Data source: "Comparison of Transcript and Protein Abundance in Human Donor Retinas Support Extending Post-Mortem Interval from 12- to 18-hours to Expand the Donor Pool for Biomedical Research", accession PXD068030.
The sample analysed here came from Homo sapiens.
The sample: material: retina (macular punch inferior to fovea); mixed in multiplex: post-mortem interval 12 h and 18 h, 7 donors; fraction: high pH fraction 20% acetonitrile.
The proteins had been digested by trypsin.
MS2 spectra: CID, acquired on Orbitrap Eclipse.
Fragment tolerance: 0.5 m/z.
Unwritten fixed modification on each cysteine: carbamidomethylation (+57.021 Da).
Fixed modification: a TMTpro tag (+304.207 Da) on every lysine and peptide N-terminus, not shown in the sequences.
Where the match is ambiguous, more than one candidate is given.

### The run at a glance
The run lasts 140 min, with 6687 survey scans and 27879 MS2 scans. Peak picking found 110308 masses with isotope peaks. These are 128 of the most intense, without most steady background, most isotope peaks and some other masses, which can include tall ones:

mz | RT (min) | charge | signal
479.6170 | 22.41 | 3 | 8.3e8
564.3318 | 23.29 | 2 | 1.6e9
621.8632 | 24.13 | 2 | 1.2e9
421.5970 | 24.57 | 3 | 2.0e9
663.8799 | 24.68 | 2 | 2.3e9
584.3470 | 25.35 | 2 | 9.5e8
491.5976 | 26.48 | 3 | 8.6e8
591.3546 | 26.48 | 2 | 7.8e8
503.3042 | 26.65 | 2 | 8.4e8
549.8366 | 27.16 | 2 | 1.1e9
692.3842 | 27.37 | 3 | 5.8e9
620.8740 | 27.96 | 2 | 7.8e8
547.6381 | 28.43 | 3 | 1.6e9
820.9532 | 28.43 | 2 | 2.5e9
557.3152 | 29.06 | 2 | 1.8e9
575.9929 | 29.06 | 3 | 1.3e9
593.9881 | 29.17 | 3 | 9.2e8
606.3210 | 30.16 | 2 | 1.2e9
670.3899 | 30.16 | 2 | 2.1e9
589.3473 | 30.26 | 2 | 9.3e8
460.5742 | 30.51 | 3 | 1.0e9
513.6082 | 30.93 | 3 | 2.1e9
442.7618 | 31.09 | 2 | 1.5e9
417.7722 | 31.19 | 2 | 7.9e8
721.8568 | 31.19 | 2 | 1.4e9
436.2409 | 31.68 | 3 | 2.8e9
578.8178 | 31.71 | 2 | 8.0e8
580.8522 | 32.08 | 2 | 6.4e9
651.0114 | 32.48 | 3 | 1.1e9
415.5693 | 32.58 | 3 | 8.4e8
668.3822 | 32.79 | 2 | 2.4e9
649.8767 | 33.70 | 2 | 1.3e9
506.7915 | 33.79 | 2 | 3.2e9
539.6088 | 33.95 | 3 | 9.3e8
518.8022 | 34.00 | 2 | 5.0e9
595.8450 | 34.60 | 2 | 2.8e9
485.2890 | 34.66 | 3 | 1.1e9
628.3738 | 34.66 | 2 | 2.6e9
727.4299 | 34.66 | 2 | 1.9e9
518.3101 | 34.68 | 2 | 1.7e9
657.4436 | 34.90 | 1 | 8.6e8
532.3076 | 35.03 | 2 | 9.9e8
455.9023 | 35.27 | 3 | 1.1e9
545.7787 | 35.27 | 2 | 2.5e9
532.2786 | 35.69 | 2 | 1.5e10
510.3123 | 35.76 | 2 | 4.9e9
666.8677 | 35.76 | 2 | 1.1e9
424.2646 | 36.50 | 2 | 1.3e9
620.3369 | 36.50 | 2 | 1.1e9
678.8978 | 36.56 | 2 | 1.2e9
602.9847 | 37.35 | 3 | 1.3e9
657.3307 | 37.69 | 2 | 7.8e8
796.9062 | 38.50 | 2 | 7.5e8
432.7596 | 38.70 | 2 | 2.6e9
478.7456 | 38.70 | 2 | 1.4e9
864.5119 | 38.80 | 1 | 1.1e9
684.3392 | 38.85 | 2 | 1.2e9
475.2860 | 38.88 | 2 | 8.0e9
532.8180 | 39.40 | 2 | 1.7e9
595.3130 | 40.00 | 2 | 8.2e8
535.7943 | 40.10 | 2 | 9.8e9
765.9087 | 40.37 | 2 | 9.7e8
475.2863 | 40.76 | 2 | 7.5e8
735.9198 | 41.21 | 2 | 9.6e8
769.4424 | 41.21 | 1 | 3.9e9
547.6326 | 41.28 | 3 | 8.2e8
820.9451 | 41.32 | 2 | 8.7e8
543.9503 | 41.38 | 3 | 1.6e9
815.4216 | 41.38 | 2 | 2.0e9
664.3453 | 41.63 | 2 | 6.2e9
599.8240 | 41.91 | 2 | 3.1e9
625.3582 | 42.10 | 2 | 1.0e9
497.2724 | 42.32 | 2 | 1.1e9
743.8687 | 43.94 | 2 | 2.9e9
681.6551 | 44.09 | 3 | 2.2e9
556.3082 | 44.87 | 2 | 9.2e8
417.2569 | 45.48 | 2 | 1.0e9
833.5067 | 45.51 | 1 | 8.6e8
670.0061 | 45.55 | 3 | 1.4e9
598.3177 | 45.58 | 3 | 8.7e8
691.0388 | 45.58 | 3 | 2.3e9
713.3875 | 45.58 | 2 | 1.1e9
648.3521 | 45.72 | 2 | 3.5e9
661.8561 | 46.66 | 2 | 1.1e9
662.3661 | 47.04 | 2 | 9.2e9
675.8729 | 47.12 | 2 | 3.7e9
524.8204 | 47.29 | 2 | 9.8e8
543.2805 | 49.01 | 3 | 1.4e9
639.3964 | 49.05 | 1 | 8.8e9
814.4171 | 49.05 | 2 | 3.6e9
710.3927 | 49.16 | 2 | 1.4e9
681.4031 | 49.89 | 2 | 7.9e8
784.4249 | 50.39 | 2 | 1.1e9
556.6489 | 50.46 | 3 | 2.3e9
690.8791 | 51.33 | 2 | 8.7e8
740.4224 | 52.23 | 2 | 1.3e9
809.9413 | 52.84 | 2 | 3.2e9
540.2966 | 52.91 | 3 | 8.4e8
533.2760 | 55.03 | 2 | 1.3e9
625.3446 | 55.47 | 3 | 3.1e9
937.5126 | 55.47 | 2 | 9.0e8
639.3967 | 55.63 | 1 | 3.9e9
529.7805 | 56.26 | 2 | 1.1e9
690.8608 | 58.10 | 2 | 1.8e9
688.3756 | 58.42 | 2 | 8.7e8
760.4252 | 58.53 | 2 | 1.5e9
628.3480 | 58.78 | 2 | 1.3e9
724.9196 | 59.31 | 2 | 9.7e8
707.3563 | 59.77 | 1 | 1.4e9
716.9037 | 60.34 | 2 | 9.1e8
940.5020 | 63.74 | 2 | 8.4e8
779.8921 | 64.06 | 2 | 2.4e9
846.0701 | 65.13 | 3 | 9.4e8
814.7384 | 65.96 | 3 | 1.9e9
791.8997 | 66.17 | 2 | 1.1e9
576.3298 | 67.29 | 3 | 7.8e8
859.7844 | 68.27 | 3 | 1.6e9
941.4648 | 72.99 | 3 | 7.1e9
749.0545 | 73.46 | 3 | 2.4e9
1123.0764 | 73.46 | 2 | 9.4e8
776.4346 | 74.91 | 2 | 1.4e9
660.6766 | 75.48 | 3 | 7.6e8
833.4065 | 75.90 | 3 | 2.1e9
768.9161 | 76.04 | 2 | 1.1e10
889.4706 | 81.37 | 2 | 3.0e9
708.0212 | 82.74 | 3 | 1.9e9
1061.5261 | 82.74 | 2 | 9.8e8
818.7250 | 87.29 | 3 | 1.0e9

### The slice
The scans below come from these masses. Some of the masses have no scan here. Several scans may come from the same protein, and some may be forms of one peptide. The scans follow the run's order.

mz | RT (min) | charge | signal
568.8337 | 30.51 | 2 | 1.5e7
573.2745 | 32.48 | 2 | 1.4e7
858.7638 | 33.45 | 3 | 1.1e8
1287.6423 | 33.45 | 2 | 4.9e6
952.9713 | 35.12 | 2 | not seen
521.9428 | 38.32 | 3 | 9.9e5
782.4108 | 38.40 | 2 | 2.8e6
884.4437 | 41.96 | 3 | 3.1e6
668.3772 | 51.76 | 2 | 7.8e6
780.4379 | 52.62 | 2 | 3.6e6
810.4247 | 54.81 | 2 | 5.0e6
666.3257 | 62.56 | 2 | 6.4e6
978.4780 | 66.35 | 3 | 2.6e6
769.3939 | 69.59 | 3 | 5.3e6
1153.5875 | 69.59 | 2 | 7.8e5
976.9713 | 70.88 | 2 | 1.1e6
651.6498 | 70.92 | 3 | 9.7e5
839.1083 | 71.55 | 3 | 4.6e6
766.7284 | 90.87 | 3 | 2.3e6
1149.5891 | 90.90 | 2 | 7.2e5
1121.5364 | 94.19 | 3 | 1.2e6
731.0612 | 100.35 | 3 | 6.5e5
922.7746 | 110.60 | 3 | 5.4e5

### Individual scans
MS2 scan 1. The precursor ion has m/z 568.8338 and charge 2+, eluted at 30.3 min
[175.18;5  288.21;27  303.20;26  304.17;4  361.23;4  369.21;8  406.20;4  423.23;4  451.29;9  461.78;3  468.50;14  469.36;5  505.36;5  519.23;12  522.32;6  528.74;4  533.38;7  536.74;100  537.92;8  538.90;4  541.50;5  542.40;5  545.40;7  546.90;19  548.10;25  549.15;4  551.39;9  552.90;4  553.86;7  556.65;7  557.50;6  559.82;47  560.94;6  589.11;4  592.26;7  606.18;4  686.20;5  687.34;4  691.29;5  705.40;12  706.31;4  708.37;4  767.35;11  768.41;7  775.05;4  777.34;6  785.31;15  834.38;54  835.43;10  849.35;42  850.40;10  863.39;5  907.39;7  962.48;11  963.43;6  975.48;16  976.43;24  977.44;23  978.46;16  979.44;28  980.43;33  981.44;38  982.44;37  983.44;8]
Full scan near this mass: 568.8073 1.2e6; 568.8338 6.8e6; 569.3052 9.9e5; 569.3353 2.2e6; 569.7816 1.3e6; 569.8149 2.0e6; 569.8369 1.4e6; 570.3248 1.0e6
Candidate: TLSVEQR - 0.95
From: E3 ubiquitin-protein ligase RNF123 (RNF123, Q5XPI4)
Fragment ions:
y1: 175.18
y2: 303.20
b1: 406.20
b2: 519.23
b3: 606.18
b4: 705.40
b5: 834.38
b6: 962.48
p-H2O 2+: 559.82
b4 13C: 706.31
b5 13C: 835.43
b6 13C: 963.43

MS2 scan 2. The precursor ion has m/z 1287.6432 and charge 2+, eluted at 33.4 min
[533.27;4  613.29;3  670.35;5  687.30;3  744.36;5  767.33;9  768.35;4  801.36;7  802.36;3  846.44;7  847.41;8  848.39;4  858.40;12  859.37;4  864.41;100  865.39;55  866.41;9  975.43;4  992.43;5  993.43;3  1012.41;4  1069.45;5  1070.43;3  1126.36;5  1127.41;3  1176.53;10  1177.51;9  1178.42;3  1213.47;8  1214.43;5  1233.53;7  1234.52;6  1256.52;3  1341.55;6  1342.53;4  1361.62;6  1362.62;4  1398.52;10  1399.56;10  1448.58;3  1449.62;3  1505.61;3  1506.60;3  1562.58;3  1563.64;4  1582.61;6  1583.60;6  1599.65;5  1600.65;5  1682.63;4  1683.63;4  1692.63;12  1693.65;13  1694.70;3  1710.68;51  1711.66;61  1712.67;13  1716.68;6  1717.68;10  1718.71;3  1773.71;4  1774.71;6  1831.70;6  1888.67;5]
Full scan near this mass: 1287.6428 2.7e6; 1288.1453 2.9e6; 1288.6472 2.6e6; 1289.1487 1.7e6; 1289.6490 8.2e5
Candidate: GGGGPGGGGPGGGSAGGPSQPPGGGGPGIR - 0.99
From: Far upstream element-binding protein 2 (KHSRP, Q92945)
Fragment ions:
y7: 613.29
y8: 670.35
y9: 767.33
y10: 864.41
y11: 992.43
y13: 1176.53
y14: 1233.53
y16: 1361.62
y17: 1448.58
y18: 1505.61
y19: 1562.58
y21: 1716.68
y22: 1773.71
b4: 533.27
b6: 687.30
b7: 744.36
b8: 801.36
b9: 858.40
b11: 1012.41
b12: 1069.45
b13: 1126.36
b14: 1213.47
b16: 1341.55
b17: 1398.52
b19: 1582.61
b20: 1710.68
y10-H2O: 846.44
y10-NH3: 847.41
y11-NH3: 975.43
b20-H2O: 1692.63
a15: 1256.52
y9 13C: 768.35
b8 13C: 802.36
y10-NH3 13C: 848.39
b9 13C: 859.37
y10 13C: 865.39
y11 13C: 993.43
b12 13C: 1070.43
b13 13C: 1127.41
y13 13C: 1177.51
b14 13C: 1214.43
y14 13C: 1234.52
b16 13C: 1342.53
y16 13C: 1362.62
b17 13C: 1399.56
y17 13C: 1449.62
y18 13C: 1506.60
y19 13C: 1563.64
b19 13C: 1583.60
b20 13C: 1711.66

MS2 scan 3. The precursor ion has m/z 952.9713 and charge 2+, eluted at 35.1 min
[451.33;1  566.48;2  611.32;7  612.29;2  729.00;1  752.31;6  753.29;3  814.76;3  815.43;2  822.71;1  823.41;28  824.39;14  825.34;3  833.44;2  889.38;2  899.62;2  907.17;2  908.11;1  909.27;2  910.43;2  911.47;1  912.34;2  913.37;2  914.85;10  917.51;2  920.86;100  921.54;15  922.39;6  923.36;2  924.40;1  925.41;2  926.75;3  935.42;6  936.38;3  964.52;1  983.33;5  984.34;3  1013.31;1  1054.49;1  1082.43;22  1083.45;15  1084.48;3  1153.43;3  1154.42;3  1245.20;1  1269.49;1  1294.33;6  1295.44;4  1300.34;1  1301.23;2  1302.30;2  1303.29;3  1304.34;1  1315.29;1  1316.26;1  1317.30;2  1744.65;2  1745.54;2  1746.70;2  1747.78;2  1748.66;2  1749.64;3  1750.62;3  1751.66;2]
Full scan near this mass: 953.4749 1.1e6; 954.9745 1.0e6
Candidate: SSSADCAVPDCK - 0.99
From: Zinc finger protein castor homolog 1 (CASZ1, Q86V15)
Fragment ions:
y2: 611.32
y4: 823.41
y5: 922.39
y7: 1153.43
b5: 752.31
b6: 912.34
b7: 983.33
b8: 1082.43
y2 13C: 612.29
b5 13C: 753.29
y4 13C: 824.39
y5 13C: 923.36
b7 13C: 984.34
b8 13C: 1083.45

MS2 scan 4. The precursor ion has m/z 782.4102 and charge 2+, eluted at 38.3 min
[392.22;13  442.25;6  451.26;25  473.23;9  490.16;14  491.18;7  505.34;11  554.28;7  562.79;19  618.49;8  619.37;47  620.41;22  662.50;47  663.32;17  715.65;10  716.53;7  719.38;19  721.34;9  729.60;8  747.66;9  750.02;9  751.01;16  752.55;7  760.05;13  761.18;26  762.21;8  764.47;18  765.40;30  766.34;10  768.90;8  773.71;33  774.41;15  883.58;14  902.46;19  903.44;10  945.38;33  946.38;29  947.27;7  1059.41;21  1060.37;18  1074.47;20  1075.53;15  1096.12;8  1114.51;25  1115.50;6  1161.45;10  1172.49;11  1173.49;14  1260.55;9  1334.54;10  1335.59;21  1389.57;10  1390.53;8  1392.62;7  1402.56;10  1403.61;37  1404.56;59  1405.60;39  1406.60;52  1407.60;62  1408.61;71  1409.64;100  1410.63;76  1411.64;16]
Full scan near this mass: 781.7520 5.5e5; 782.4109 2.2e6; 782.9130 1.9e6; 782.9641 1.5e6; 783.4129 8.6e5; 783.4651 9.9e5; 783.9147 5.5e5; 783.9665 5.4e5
Candidate: SINPGETAPSMR - 0.99
From: Gamma-secretase subunit APH-1B (APH1B, Q8WW43)
Fragment ions:
y4: 490.16
y6: 662.50
y9: 945.38
y10: 1059.41
y11: 1172.49
b1: 392.22
b2: 505.34
b3: 619.37
b6: 902.46
b8: 1074.47
b11: 1389.57
y4-NH3 or y9 2+: 473.23
p-H2O 2+: 773.71
b3 13C: 620.41
y6 13C: 663.32
b6 13C: 903.44
y10 13C: 1060.37
b8 13C: 1075.53
b11 13C: 1390.53

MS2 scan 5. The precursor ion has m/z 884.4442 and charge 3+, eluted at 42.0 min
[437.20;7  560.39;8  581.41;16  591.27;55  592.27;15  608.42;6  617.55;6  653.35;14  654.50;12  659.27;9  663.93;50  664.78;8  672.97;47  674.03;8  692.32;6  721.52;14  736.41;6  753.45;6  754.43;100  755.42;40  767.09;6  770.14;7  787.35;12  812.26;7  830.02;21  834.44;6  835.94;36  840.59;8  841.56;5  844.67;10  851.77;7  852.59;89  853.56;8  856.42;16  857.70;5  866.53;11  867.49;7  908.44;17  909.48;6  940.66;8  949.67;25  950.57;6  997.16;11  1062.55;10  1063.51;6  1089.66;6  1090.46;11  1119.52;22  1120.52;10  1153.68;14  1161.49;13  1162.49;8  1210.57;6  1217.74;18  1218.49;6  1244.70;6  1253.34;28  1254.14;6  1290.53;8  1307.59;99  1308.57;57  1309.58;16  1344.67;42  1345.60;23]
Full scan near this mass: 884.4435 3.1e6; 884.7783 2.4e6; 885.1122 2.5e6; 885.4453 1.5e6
Candidate: YGQTPGPGGPQPPPTQQGQQQAQ - 0.90
From: Far upstream element-binding protein 2 (KHSRP, Q92945)
Fragment ions:
y6: 659.27
y7: 787.35
y11: 1210.57
y12: 1307.59
b3: 653.35
b4: 754.43
b6: 908.44
b8: 1062.55
b9: 1119.52
b9 2+: 560.39
b11: 1344.67
b11 2+: 672.97
b12 2+: 721.52
b17 2+: 997.16
b19 2+: 1089.66
b20 2+: 1153.68
b21 2+: 1217.74
b22 2+: 1253.34
b4-H2O: 736.41
b5-NH3: 834.44
b11-H2O 2+: 663.93
b4 13C: 755.42
b6 13C: 909.48
b8 13C: 1063.51
b9 13C: 1120.52
y12 13C: 1308.57
b11 13C: 1345.60

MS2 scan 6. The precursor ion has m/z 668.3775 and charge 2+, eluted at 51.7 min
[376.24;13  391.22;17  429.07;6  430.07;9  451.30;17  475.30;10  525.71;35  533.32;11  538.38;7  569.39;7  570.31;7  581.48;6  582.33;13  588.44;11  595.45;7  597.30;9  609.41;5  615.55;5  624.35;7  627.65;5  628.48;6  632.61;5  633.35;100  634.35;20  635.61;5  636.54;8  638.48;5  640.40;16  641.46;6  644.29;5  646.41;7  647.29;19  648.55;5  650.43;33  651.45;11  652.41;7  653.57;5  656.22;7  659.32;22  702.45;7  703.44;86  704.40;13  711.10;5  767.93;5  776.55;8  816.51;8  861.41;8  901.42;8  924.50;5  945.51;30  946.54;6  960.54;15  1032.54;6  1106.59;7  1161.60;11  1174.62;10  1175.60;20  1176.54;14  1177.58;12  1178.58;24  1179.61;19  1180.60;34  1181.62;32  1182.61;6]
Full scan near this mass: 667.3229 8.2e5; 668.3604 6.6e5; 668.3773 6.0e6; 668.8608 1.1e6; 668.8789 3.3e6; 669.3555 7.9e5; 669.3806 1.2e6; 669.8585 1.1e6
Candidate: AVLDLESER - 0.99
From: Helicase-like transcription factor (HLTF, Q14527)
Fragment ions:
y3: 391.22
y5: 633.35
y7: 861.41
y8: 960.54
b1: 376.24
b2: 475.30
b3: 588.44
b4: 703.44
b5: 816.51
b6: 945.51
b7: 1032.54
b8: 1161.60
p-H2O 2+: 659.32
y5 13C: 634.35
b4 13C: 704.40
b6 13C: 946.54

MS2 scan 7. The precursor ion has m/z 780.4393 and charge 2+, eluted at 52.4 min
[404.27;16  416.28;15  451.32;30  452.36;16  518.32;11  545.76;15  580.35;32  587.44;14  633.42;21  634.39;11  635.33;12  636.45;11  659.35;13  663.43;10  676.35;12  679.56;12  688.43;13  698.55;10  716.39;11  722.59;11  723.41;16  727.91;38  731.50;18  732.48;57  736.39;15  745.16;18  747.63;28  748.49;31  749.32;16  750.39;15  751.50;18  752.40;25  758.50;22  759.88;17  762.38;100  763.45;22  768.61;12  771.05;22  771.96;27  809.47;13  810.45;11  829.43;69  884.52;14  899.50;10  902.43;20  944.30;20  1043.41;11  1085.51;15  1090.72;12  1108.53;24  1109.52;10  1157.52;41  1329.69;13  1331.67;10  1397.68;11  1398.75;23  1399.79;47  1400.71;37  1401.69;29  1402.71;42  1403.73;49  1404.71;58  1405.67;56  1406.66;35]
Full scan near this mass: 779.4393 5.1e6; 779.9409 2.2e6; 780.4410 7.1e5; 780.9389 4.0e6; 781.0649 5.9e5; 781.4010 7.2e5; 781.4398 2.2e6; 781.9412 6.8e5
Candidate: GLSNPAEVEALR - 0.65
From: Retinoic acid receptor RXR-alpha (RXRA, P19793), if the peptide is right
Fragment ions:
y5: 587.44
y6: 716.39
y8: 884.52
y10: 1085.51
b4: 676.35
b4-NH3: 659.35

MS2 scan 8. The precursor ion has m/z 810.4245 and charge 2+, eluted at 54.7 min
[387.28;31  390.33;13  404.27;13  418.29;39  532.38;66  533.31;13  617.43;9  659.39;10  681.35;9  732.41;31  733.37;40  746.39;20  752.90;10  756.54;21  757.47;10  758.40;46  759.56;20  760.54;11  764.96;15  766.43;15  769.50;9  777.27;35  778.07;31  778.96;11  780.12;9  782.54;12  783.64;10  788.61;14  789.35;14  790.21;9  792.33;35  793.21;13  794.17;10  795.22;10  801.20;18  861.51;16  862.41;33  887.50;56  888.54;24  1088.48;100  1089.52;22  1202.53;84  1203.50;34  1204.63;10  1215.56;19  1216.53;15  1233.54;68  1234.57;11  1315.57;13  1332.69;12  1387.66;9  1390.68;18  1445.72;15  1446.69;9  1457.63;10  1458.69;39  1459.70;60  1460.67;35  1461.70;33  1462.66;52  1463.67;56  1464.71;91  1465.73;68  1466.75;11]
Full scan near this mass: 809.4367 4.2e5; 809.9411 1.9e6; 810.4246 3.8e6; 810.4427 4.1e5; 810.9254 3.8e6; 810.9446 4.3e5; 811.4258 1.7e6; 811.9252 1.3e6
Candidate: LNPEECADVLR - 0.99
From: WD repeat-containing protein 11 (WDR11, Q9BZH6)
Fragment ions:
y3: 387.28
y6: 733.37
y7: 862.41
y9: 1088.48
y10: 1202.53
b1: 418.29
b2: 532.38
b4: 758.40
b5: 887.50
b8: 1233.54
b9: 1332.69
b10: 1445.72
b8-H2O: 1215.56
b9-NH3: 1315.57
a1: 390.33
b2 13C: 533.31
b4 13C: 759.56
b5 13C: 888.54
y9 13C: 1089.52
y10 13C: 1203.50
b8 13C: 1234.57
b10 13C: 1446.69

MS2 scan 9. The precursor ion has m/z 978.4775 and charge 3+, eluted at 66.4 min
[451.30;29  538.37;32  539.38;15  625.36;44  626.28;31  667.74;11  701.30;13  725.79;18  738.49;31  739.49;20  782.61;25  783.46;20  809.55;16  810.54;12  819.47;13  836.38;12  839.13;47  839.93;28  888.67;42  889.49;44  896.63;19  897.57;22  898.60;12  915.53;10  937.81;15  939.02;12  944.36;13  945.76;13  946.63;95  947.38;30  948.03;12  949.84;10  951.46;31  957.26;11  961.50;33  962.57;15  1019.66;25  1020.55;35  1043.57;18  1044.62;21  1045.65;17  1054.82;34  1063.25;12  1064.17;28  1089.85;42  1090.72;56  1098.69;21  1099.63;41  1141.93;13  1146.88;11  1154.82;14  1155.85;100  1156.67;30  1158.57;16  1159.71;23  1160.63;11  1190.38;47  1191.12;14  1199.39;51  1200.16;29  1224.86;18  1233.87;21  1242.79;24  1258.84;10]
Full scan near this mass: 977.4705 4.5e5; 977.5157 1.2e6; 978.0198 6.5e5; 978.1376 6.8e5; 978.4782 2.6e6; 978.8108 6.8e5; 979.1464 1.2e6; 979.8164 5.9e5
Candidate: DTEHEESSNDDLVDFSALSSK - 0.99
From: Zinc finger protein castor homolog 1 (CASZ1, Q86V15)
Fragment ions:
y1: 451.30
y2: 538.37
y3: 625.36
y4: 738.49
y5: 809.55
y6: 896.63
y7: 1043.57
y8: 1158.57
b11 2+: 782.61
b12 2+: 839.13
b13 2+: 888.67
b15 2+: 1019.66
b16 2+: 1063.25
b17 2+: 1098.69
y2 13C: 539.38

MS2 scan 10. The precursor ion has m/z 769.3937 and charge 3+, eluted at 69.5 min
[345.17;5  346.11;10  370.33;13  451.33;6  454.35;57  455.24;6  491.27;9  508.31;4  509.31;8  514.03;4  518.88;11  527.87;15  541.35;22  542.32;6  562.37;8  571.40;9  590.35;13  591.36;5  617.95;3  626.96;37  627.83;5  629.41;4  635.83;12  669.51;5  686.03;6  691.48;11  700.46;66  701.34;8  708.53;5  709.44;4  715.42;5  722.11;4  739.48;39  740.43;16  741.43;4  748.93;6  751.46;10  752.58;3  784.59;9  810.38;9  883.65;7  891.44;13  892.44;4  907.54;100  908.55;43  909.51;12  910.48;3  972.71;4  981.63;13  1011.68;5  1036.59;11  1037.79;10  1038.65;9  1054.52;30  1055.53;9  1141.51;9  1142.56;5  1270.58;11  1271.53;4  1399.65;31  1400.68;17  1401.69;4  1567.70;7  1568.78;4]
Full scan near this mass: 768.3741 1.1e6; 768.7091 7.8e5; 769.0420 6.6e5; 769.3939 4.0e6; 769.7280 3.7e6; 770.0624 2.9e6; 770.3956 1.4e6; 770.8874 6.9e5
Candidate: WVN(+0.98)GEYSEEPAPTPVLGR - 0.90
From: Zinc finger protein castor homolog 1 (CASZ1, Q86V15)
Fragment ions:
y3: 345.17
y5: 541.35
y7: 739.48
y7 2+: 370.33
y8: 810.38
y9: 907.54
y9 2+: 454.35
y10: 1036.59
y10 2+: 518.88
y12 2+: 626.96
y13 2+: 708.53
b1: 491.27
b2: 590.35
b5: 891.44
b6: 1054.52
b6 2+: 527.87
b7: 1141.51
b7 2+: 571.40
b8: 1270.58
b8 2+: 635.83
b9: 1399.65
b9 2+: 700.46
b10 2+: 748.93
b11: 1567.70
b11 2+: 784.59
b13 2+: 883.65
b15 2+: 981.63
y12-H2O 2+: 617.95
b9-H2O 2+: 691.48
b15-H2O 2+: 972.71
a2: 562.37
y5 13C: 542.32
b2 13C: 591.36
y7 13C: 740.43
b5 13C: 892.44
b6 13C: 1055.53
b7 13C: 1142.56
b8 13C: 1271.53
b9 13C: 1400.68
b11 13C: 1568.78

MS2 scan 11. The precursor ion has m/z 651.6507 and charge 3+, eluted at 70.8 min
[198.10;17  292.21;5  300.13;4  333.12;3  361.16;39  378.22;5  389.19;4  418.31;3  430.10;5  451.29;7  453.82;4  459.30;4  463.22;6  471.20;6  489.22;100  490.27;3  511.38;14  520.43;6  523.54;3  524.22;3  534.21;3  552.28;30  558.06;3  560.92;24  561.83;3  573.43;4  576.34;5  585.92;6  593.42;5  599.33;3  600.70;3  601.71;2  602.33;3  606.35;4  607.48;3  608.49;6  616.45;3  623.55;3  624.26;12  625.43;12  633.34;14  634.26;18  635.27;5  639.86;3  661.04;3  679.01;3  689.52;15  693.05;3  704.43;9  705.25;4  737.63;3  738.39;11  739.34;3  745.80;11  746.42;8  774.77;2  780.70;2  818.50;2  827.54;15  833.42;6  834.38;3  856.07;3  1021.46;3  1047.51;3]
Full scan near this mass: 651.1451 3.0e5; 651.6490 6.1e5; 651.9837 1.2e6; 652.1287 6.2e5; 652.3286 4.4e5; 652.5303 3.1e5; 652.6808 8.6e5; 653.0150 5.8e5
Candidate: DGFNPADVEAGLYGSH - 0.90
From: Methanethiol oxidase (SELENBP1, Q13228)
Fragment ions:
y3: 300.13
y4: 463.22
y5: 576.34
y6: 633.34
y7: 704.43
y8: 833.42
y10: 1047.51
y12 2+: 608.49
b3: 624.26
b4: 738.39
b7: 1021.46
b7 2+: 511.38
b8 2+: 560.92
b9 2+: 625.43
b11 2+: 689.52
b12 2+: 745.80
b13 2+: 827.54
b2-H2O: 459.30
b3-H2O: 606.35
y7 13C: 705.25
b4 13C: 739.34
y8 13C: 834.38

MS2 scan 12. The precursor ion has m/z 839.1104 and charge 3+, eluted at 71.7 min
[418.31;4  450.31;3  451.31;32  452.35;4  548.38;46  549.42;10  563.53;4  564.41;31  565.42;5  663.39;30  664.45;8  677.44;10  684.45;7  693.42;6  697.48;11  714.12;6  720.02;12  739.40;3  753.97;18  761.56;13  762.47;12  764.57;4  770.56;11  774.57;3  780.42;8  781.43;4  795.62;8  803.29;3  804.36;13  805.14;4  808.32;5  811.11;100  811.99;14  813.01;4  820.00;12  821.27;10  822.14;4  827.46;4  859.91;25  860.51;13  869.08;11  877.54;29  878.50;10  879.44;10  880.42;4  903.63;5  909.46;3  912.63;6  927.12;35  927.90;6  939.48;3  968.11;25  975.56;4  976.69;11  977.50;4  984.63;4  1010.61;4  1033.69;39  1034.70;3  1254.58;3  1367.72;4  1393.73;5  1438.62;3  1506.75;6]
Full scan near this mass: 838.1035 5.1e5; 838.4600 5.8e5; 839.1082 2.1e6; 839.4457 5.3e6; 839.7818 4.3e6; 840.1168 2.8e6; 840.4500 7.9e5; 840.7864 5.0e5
Candidate: N(+0.98)TGTEAPDYLATVDVDPK - 0.95
From: Methanethiol oxidase (SELENBP1, Q13228)
Fragment ions:
y1: 451.31
y2: 548.38
y3: 663.39
y4: 762.47
y5: 877.54
y6: 976.69
b5: 808.32
b9: 1254.58
b10: 1367.72
b10 2+: 684.45
b11: 1438.62
b11 2+: 720.02
b13 2+: 820.00
b15 2+: 927.12
b16 2+: 984.63
y5-NH3: 860.51
b13-H2O 2+: 811.11
b16-H2O 2+: 975.56
a5: 780.42
b12-H2O 2+ or y11-H2O 2+: 761.56
y11 2+ or b12 2+: 770.56
y1 13C: 452.35
y2 13C: 549.42
y3 13C: 664.45
y5 13C: 878.50
y6 13C: 977.50

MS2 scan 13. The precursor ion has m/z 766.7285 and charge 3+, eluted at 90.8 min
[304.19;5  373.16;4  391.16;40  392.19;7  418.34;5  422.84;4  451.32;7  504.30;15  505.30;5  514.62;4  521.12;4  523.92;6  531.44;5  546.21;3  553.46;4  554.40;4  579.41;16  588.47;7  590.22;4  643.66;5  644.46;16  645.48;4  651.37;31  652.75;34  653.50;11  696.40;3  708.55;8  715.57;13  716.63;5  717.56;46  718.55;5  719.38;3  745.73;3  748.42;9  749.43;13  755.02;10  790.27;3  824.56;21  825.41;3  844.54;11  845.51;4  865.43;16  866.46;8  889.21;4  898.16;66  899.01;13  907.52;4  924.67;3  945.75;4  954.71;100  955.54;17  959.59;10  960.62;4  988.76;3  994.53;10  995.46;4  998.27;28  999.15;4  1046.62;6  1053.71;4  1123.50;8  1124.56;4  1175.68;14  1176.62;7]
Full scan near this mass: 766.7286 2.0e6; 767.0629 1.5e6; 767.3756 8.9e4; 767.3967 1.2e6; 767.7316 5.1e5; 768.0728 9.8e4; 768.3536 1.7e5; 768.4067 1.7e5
Candidate: LLLAEDSEEEVDFLSER - 0.99
From: Mediator of DNA damage checkpoint protein 1 (MDC1, Q14676)
Fragment ions:
y2: 304.19
y3: 391.16
y4: 504.30
y5: 651.37
y7: 865.43
y8: 994.53
y9: 1123.50
b1: 418.34
b2: 531.44
b3: 644.46
b4: 715.57
b5: 844.54
b6: 959.59
b7: 1046.62
b8: 1175.68
b8 2+: 588.47
b9 2+: 652.75
b10 2+: 717.56
b12 2+: 824.56
b13 2+: 898.16
b14 2+: 954.71
b15 2+: 998.27
y3-H2O: 373.16
y6-H2O: 748.42
y6-NH3: 749.43
b8-H2O 2+: 579.41
y3 13C: 392.19
y4 13C: 505.30
b3 13C: 645.48
b4 13C: 716.63
b5 13C: 845.51
y7 13C: 866.46
b6 13C: 960.62
y8 13C: 995.46
y9 13C: 1124.56
b8 13C: 1176.62

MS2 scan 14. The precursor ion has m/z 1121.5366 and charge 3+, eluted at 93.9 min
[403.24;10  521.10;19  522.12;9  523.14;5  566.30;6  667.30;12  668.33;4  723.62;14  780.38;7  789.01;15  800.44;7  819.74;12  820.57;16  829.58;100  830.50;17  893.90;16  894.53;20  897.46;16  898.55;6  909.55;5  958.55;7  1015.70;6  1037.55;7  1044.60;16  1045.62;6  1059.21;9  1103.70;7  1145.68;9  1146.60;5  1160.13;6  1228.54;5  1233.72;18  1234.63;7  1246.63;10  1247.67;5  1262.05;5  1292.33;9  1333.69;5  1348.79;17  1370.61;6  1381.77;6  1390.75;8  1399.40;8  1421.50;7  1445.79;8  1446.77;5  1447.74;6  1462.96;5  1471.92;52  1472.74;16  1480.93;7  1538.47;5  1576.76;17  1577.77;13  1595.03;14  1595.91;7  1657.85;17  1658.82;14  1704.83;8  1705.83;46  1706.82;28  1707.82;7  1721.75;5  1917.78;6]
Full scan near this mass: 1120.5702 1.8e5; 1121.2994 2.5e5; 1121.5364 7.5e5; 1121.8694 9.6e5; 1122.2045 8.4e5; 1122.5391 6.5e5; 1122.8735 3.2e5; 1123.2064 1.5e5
Candidate: SYNN(+0.98)IFTTSNEEPDPDPVQELTYDLR - 0.50; alternatively SYN(+0.98)NIFTTSNEEPDPDPVQELTYDLR - 0.45
Too few site-determining ions to place the modification firmly.
From: WD repeat-containing protein 11 (WDR11, Q9BZH6)
Fragment ions (top candidate):
y3: 403.24
y4: 566.30
y5: 667.30
y6: 780.38
y7: 909.55
y8: 1037.55
y10: 1233.72
y12: 1445.79
y12 2+: 723.62
y14: 1657.85
y14 2+: 829.58
y15 2+: 893.90
y16 2+: 958.55
y17 2+: 1015.70
y18 2+: 1059.21
y20 2+: 1160.13
b5: 897.46
b6: 1044.60
b7: 1145.68
b8: 1246.63
b9: 1333.69
b10: 1447.74
b11: 1576.76
b11 2+: 789.01
b12: 1705.83
b14: 1917.78
b20 2+: 1292.33
b22 2+: 1399.40
b23 2+: 1480.93
b24 2+: 1538.47
b25 2+: 1595.03
y14-H2O 2+: 820.57
b23-H2O 2+: 1471.92
y11 or b21 2+: 1348.79
y5 13C: 668.33
b5 13C: 898.55
b6 13C: 1045.62
b7 13C: 1146.60
y10 13C: 1234.63
b8 13C: 1247.67
y12 13C: 1446.77
b11 13C: 1577.77
y14 13C: 1658.82
b12 13C: 1706.82

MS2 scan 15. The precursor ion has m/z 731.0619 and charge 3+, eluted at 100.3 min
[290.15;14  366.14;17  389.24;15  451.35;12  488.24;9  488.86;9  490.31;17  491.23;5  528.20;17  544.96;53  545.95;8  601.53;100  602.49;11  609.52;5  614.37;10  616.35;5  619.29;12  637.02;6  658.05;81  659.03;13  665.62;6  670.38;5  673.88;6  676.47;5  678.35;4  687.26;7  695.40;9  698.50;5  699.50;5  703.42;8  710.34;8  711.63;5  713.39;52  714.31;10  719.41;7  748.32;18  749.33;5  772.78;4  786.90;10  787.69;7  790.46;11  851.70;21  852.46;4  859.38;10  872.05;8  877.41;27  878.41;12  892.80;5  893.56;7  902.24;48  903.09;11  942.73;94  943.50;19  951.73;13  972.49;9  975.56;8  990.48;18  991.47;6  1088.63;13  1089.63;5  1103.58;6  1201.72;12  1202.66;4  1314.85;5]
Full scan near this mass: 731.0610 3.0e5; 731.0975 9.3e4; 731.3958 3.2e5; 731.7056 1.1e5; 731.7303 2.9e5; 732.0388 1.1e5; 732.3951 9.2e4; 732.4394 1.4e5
Candidate: LEELDALLLEEETVDR - 0.99
From: Proline-rich protein 14 (PRR14, Q9BWN1)
Fragment ions:
y2: 290.15
y3: 389.24
y4: 490.31
y5: 619.29
y6: 748.32
y7: 877.41
y8: 990.48
y9: 1103.58
b3: 676.47
b6: 975.56
b6 2+: 488.24
b7: 1088.63
b7 2+: 544.96
b8: 1201.72
b8 2+: 601.53
b9: 1314.85
b9 2+: 658.05
b11 2+: 786.90
b12 2+: 851.70
b13 2+: 902.24
b14 2+: 951.73
y7-H2O: 859.38
y8-H2O: 972.49
b10-H2O 2+: 713.39
b14-H2O 2+: 942.73
y4 13C: 491.23
y6 13C: 749.33
y7 13C: 878.41
y8 13C: 991.47
b7 13C: 1089.63
b8 13C: 1202.66

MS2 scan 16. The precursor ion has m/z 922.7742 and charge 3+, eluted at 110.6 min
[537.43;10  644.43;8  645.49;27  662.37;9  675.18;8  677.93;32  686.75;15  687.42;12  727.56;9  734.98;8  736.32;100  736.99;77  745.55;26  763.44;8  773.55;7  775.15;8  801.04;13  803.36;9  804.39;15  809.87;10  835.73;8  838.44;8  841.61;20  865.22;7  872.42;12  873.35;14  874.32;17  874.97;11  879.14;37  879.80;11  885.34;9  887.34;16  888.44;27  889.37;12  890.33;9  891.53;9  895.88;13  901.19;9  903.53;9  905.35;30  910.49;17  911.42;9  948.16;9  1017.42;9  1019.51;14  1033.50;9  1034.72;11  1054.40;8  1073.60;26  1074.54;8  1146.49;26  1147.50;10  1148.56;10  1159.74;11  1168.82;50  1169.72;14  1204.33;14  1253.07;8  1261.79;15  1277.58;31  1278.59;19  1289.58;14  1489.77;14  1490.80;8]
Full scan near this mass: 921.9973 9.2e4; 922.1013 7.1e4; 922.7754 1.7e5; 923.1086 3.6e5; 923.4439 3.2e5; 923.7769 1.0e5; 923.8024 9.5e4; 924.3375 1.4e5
Candidate: DIETFYN(+0.98)TTVEEM(+15.99)PMNVADLI - 0.65; alternatively DIETFYN(+0.98)TTVEEMPM(+15.99)NVADLI - 0.20
Too few site-determining ions to place the modification firmly.
From: Eukaryotic initiation factor 4A-II (EIF4A2, Q14240), if the peptide is right
Fragment ions (top candidate):
y6: 644.43
y8: 872.42
y9: 1019.51
y11: 1277.58
b3: 662.37
b4: 763.44
b5: 910.49
b6: 1073.60
b8: 1289.58
b10: 1489.77
b10 2+: 745.55
b11 2+: 809.87
b13 2+: 948.16
b17 2+: 1168.82
b18 2+: 1204.33
b19 2+: 1261.79
b10-H2O 2+: 736.32
b11-H2O 2+: 801.04
b17-H2O 2+: 1159.74
b5 13C: 911.42
b6 13C: 1074.54
y11 13C: 1278.59
b10 13C: 1490.80

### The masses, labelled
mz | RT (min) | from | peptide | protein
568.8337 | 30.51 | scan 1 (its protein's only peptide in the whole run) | TLSVEQR | RNF123 (rests on one peptide)
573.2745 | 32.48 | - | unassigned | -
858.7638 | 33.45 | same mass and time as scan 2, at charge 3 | GGGGPGGGGPGGGSAGGPSQPPGGGGPGIR | KHSRP
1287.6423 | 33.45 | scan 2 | GGGGPGGGGPGGGSAGGPSQPPGGGGPGIR | KHSRP
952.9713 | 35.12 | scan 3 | SSSADCAVPDCK | CASZ1
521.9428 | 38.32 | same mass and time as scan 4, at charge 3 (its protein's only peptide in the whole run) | SINPGETAPSMR | APH1B (rests on one peptide)
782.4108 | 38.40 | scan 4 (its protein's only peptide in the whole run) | SINPGETAPSMR | APH1B (rests on one peptide)
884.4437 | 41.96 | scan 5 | YGQTPGPGGPQPPPTQQGQQQAQ | KHSRP
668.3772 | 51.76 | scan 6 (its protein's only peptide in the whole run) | AVLDLESER | HLTF (rests on one peptide)
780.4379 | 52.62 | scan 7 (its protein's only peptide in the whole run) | GLSNPAEVEALR (uncertain) | RXRA, if the peptide is right (rests on one peptide)
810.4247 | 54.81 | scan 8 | LNPEECADVLR | WDR11
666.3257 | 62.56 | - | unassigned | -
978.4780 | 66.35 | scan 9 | DTEHEESSNDDLVDFSALSSK | CASZ1
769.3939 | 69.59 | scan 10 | WVN(+0.98)GEYSEEPAPTPVLGR | CASZ1
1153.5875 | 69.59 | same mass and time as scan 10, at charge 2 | WVN(+0.98)GEYSEEPAPTPVLGR | CASZ1
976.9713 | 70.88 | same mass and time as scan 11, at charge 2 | DGFNPADVEAGLYGSH | SELENBP1
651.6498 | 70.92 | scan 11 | DGFNPADVEAGLYGSH | SELENBP1
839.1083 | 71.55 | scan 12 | N(+0.98)TGTEAPDYLATVDVDPK | SELENBP1
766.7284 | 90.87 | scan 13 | LLLAEDSEEEVDFLSER | MDC1
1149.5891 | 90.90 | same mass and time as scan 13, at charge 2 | LLLAEDSEEEVDFLSER | MDC1
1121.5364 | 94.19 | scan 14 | SYNN(+0.98)IFTTSNEEPDPDPVQELTYDLR (site uncertain) | WDR11
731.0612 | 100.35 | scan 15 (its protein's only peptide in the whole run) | LEELDALLLEEETVDR | PRR14 (rests on one peptide)
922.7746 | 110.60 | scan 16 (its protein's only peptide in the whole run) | DIETFYN(+0.98)TTVEEM(+15.99)PMNVADLI (uncertain) | EIF4A2, if the peptide is right (rests on one peptide)

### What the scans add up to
- Scans 2 and 5: 2 peptides of Far upstream element-binding protein 2 (KHSRP, Q92945). These scans cover residues 41-70 and 689-711 of its 711 residues.
- Scans 3, 9 and 10: 3 peptides of Zinc finger protein castor homolog 1 (CASZ1, Q86V15). These scans cover residues 91-108, 714-734 and 1552-1563 of its 1759 residues.
- Scans 8 and 14: 2 peptides of WD repeat-containing protein 11 (WDR11, Q9BZH6). These scans cover residues 319-344 and 1100-1110 of its 1224 residues.
- Scans 11 and 12: 2 peptides of Methanethiol oxidase (SELENBP1, Q13228). These scans cover residues 35-52 and 212-227 of its 472 residues.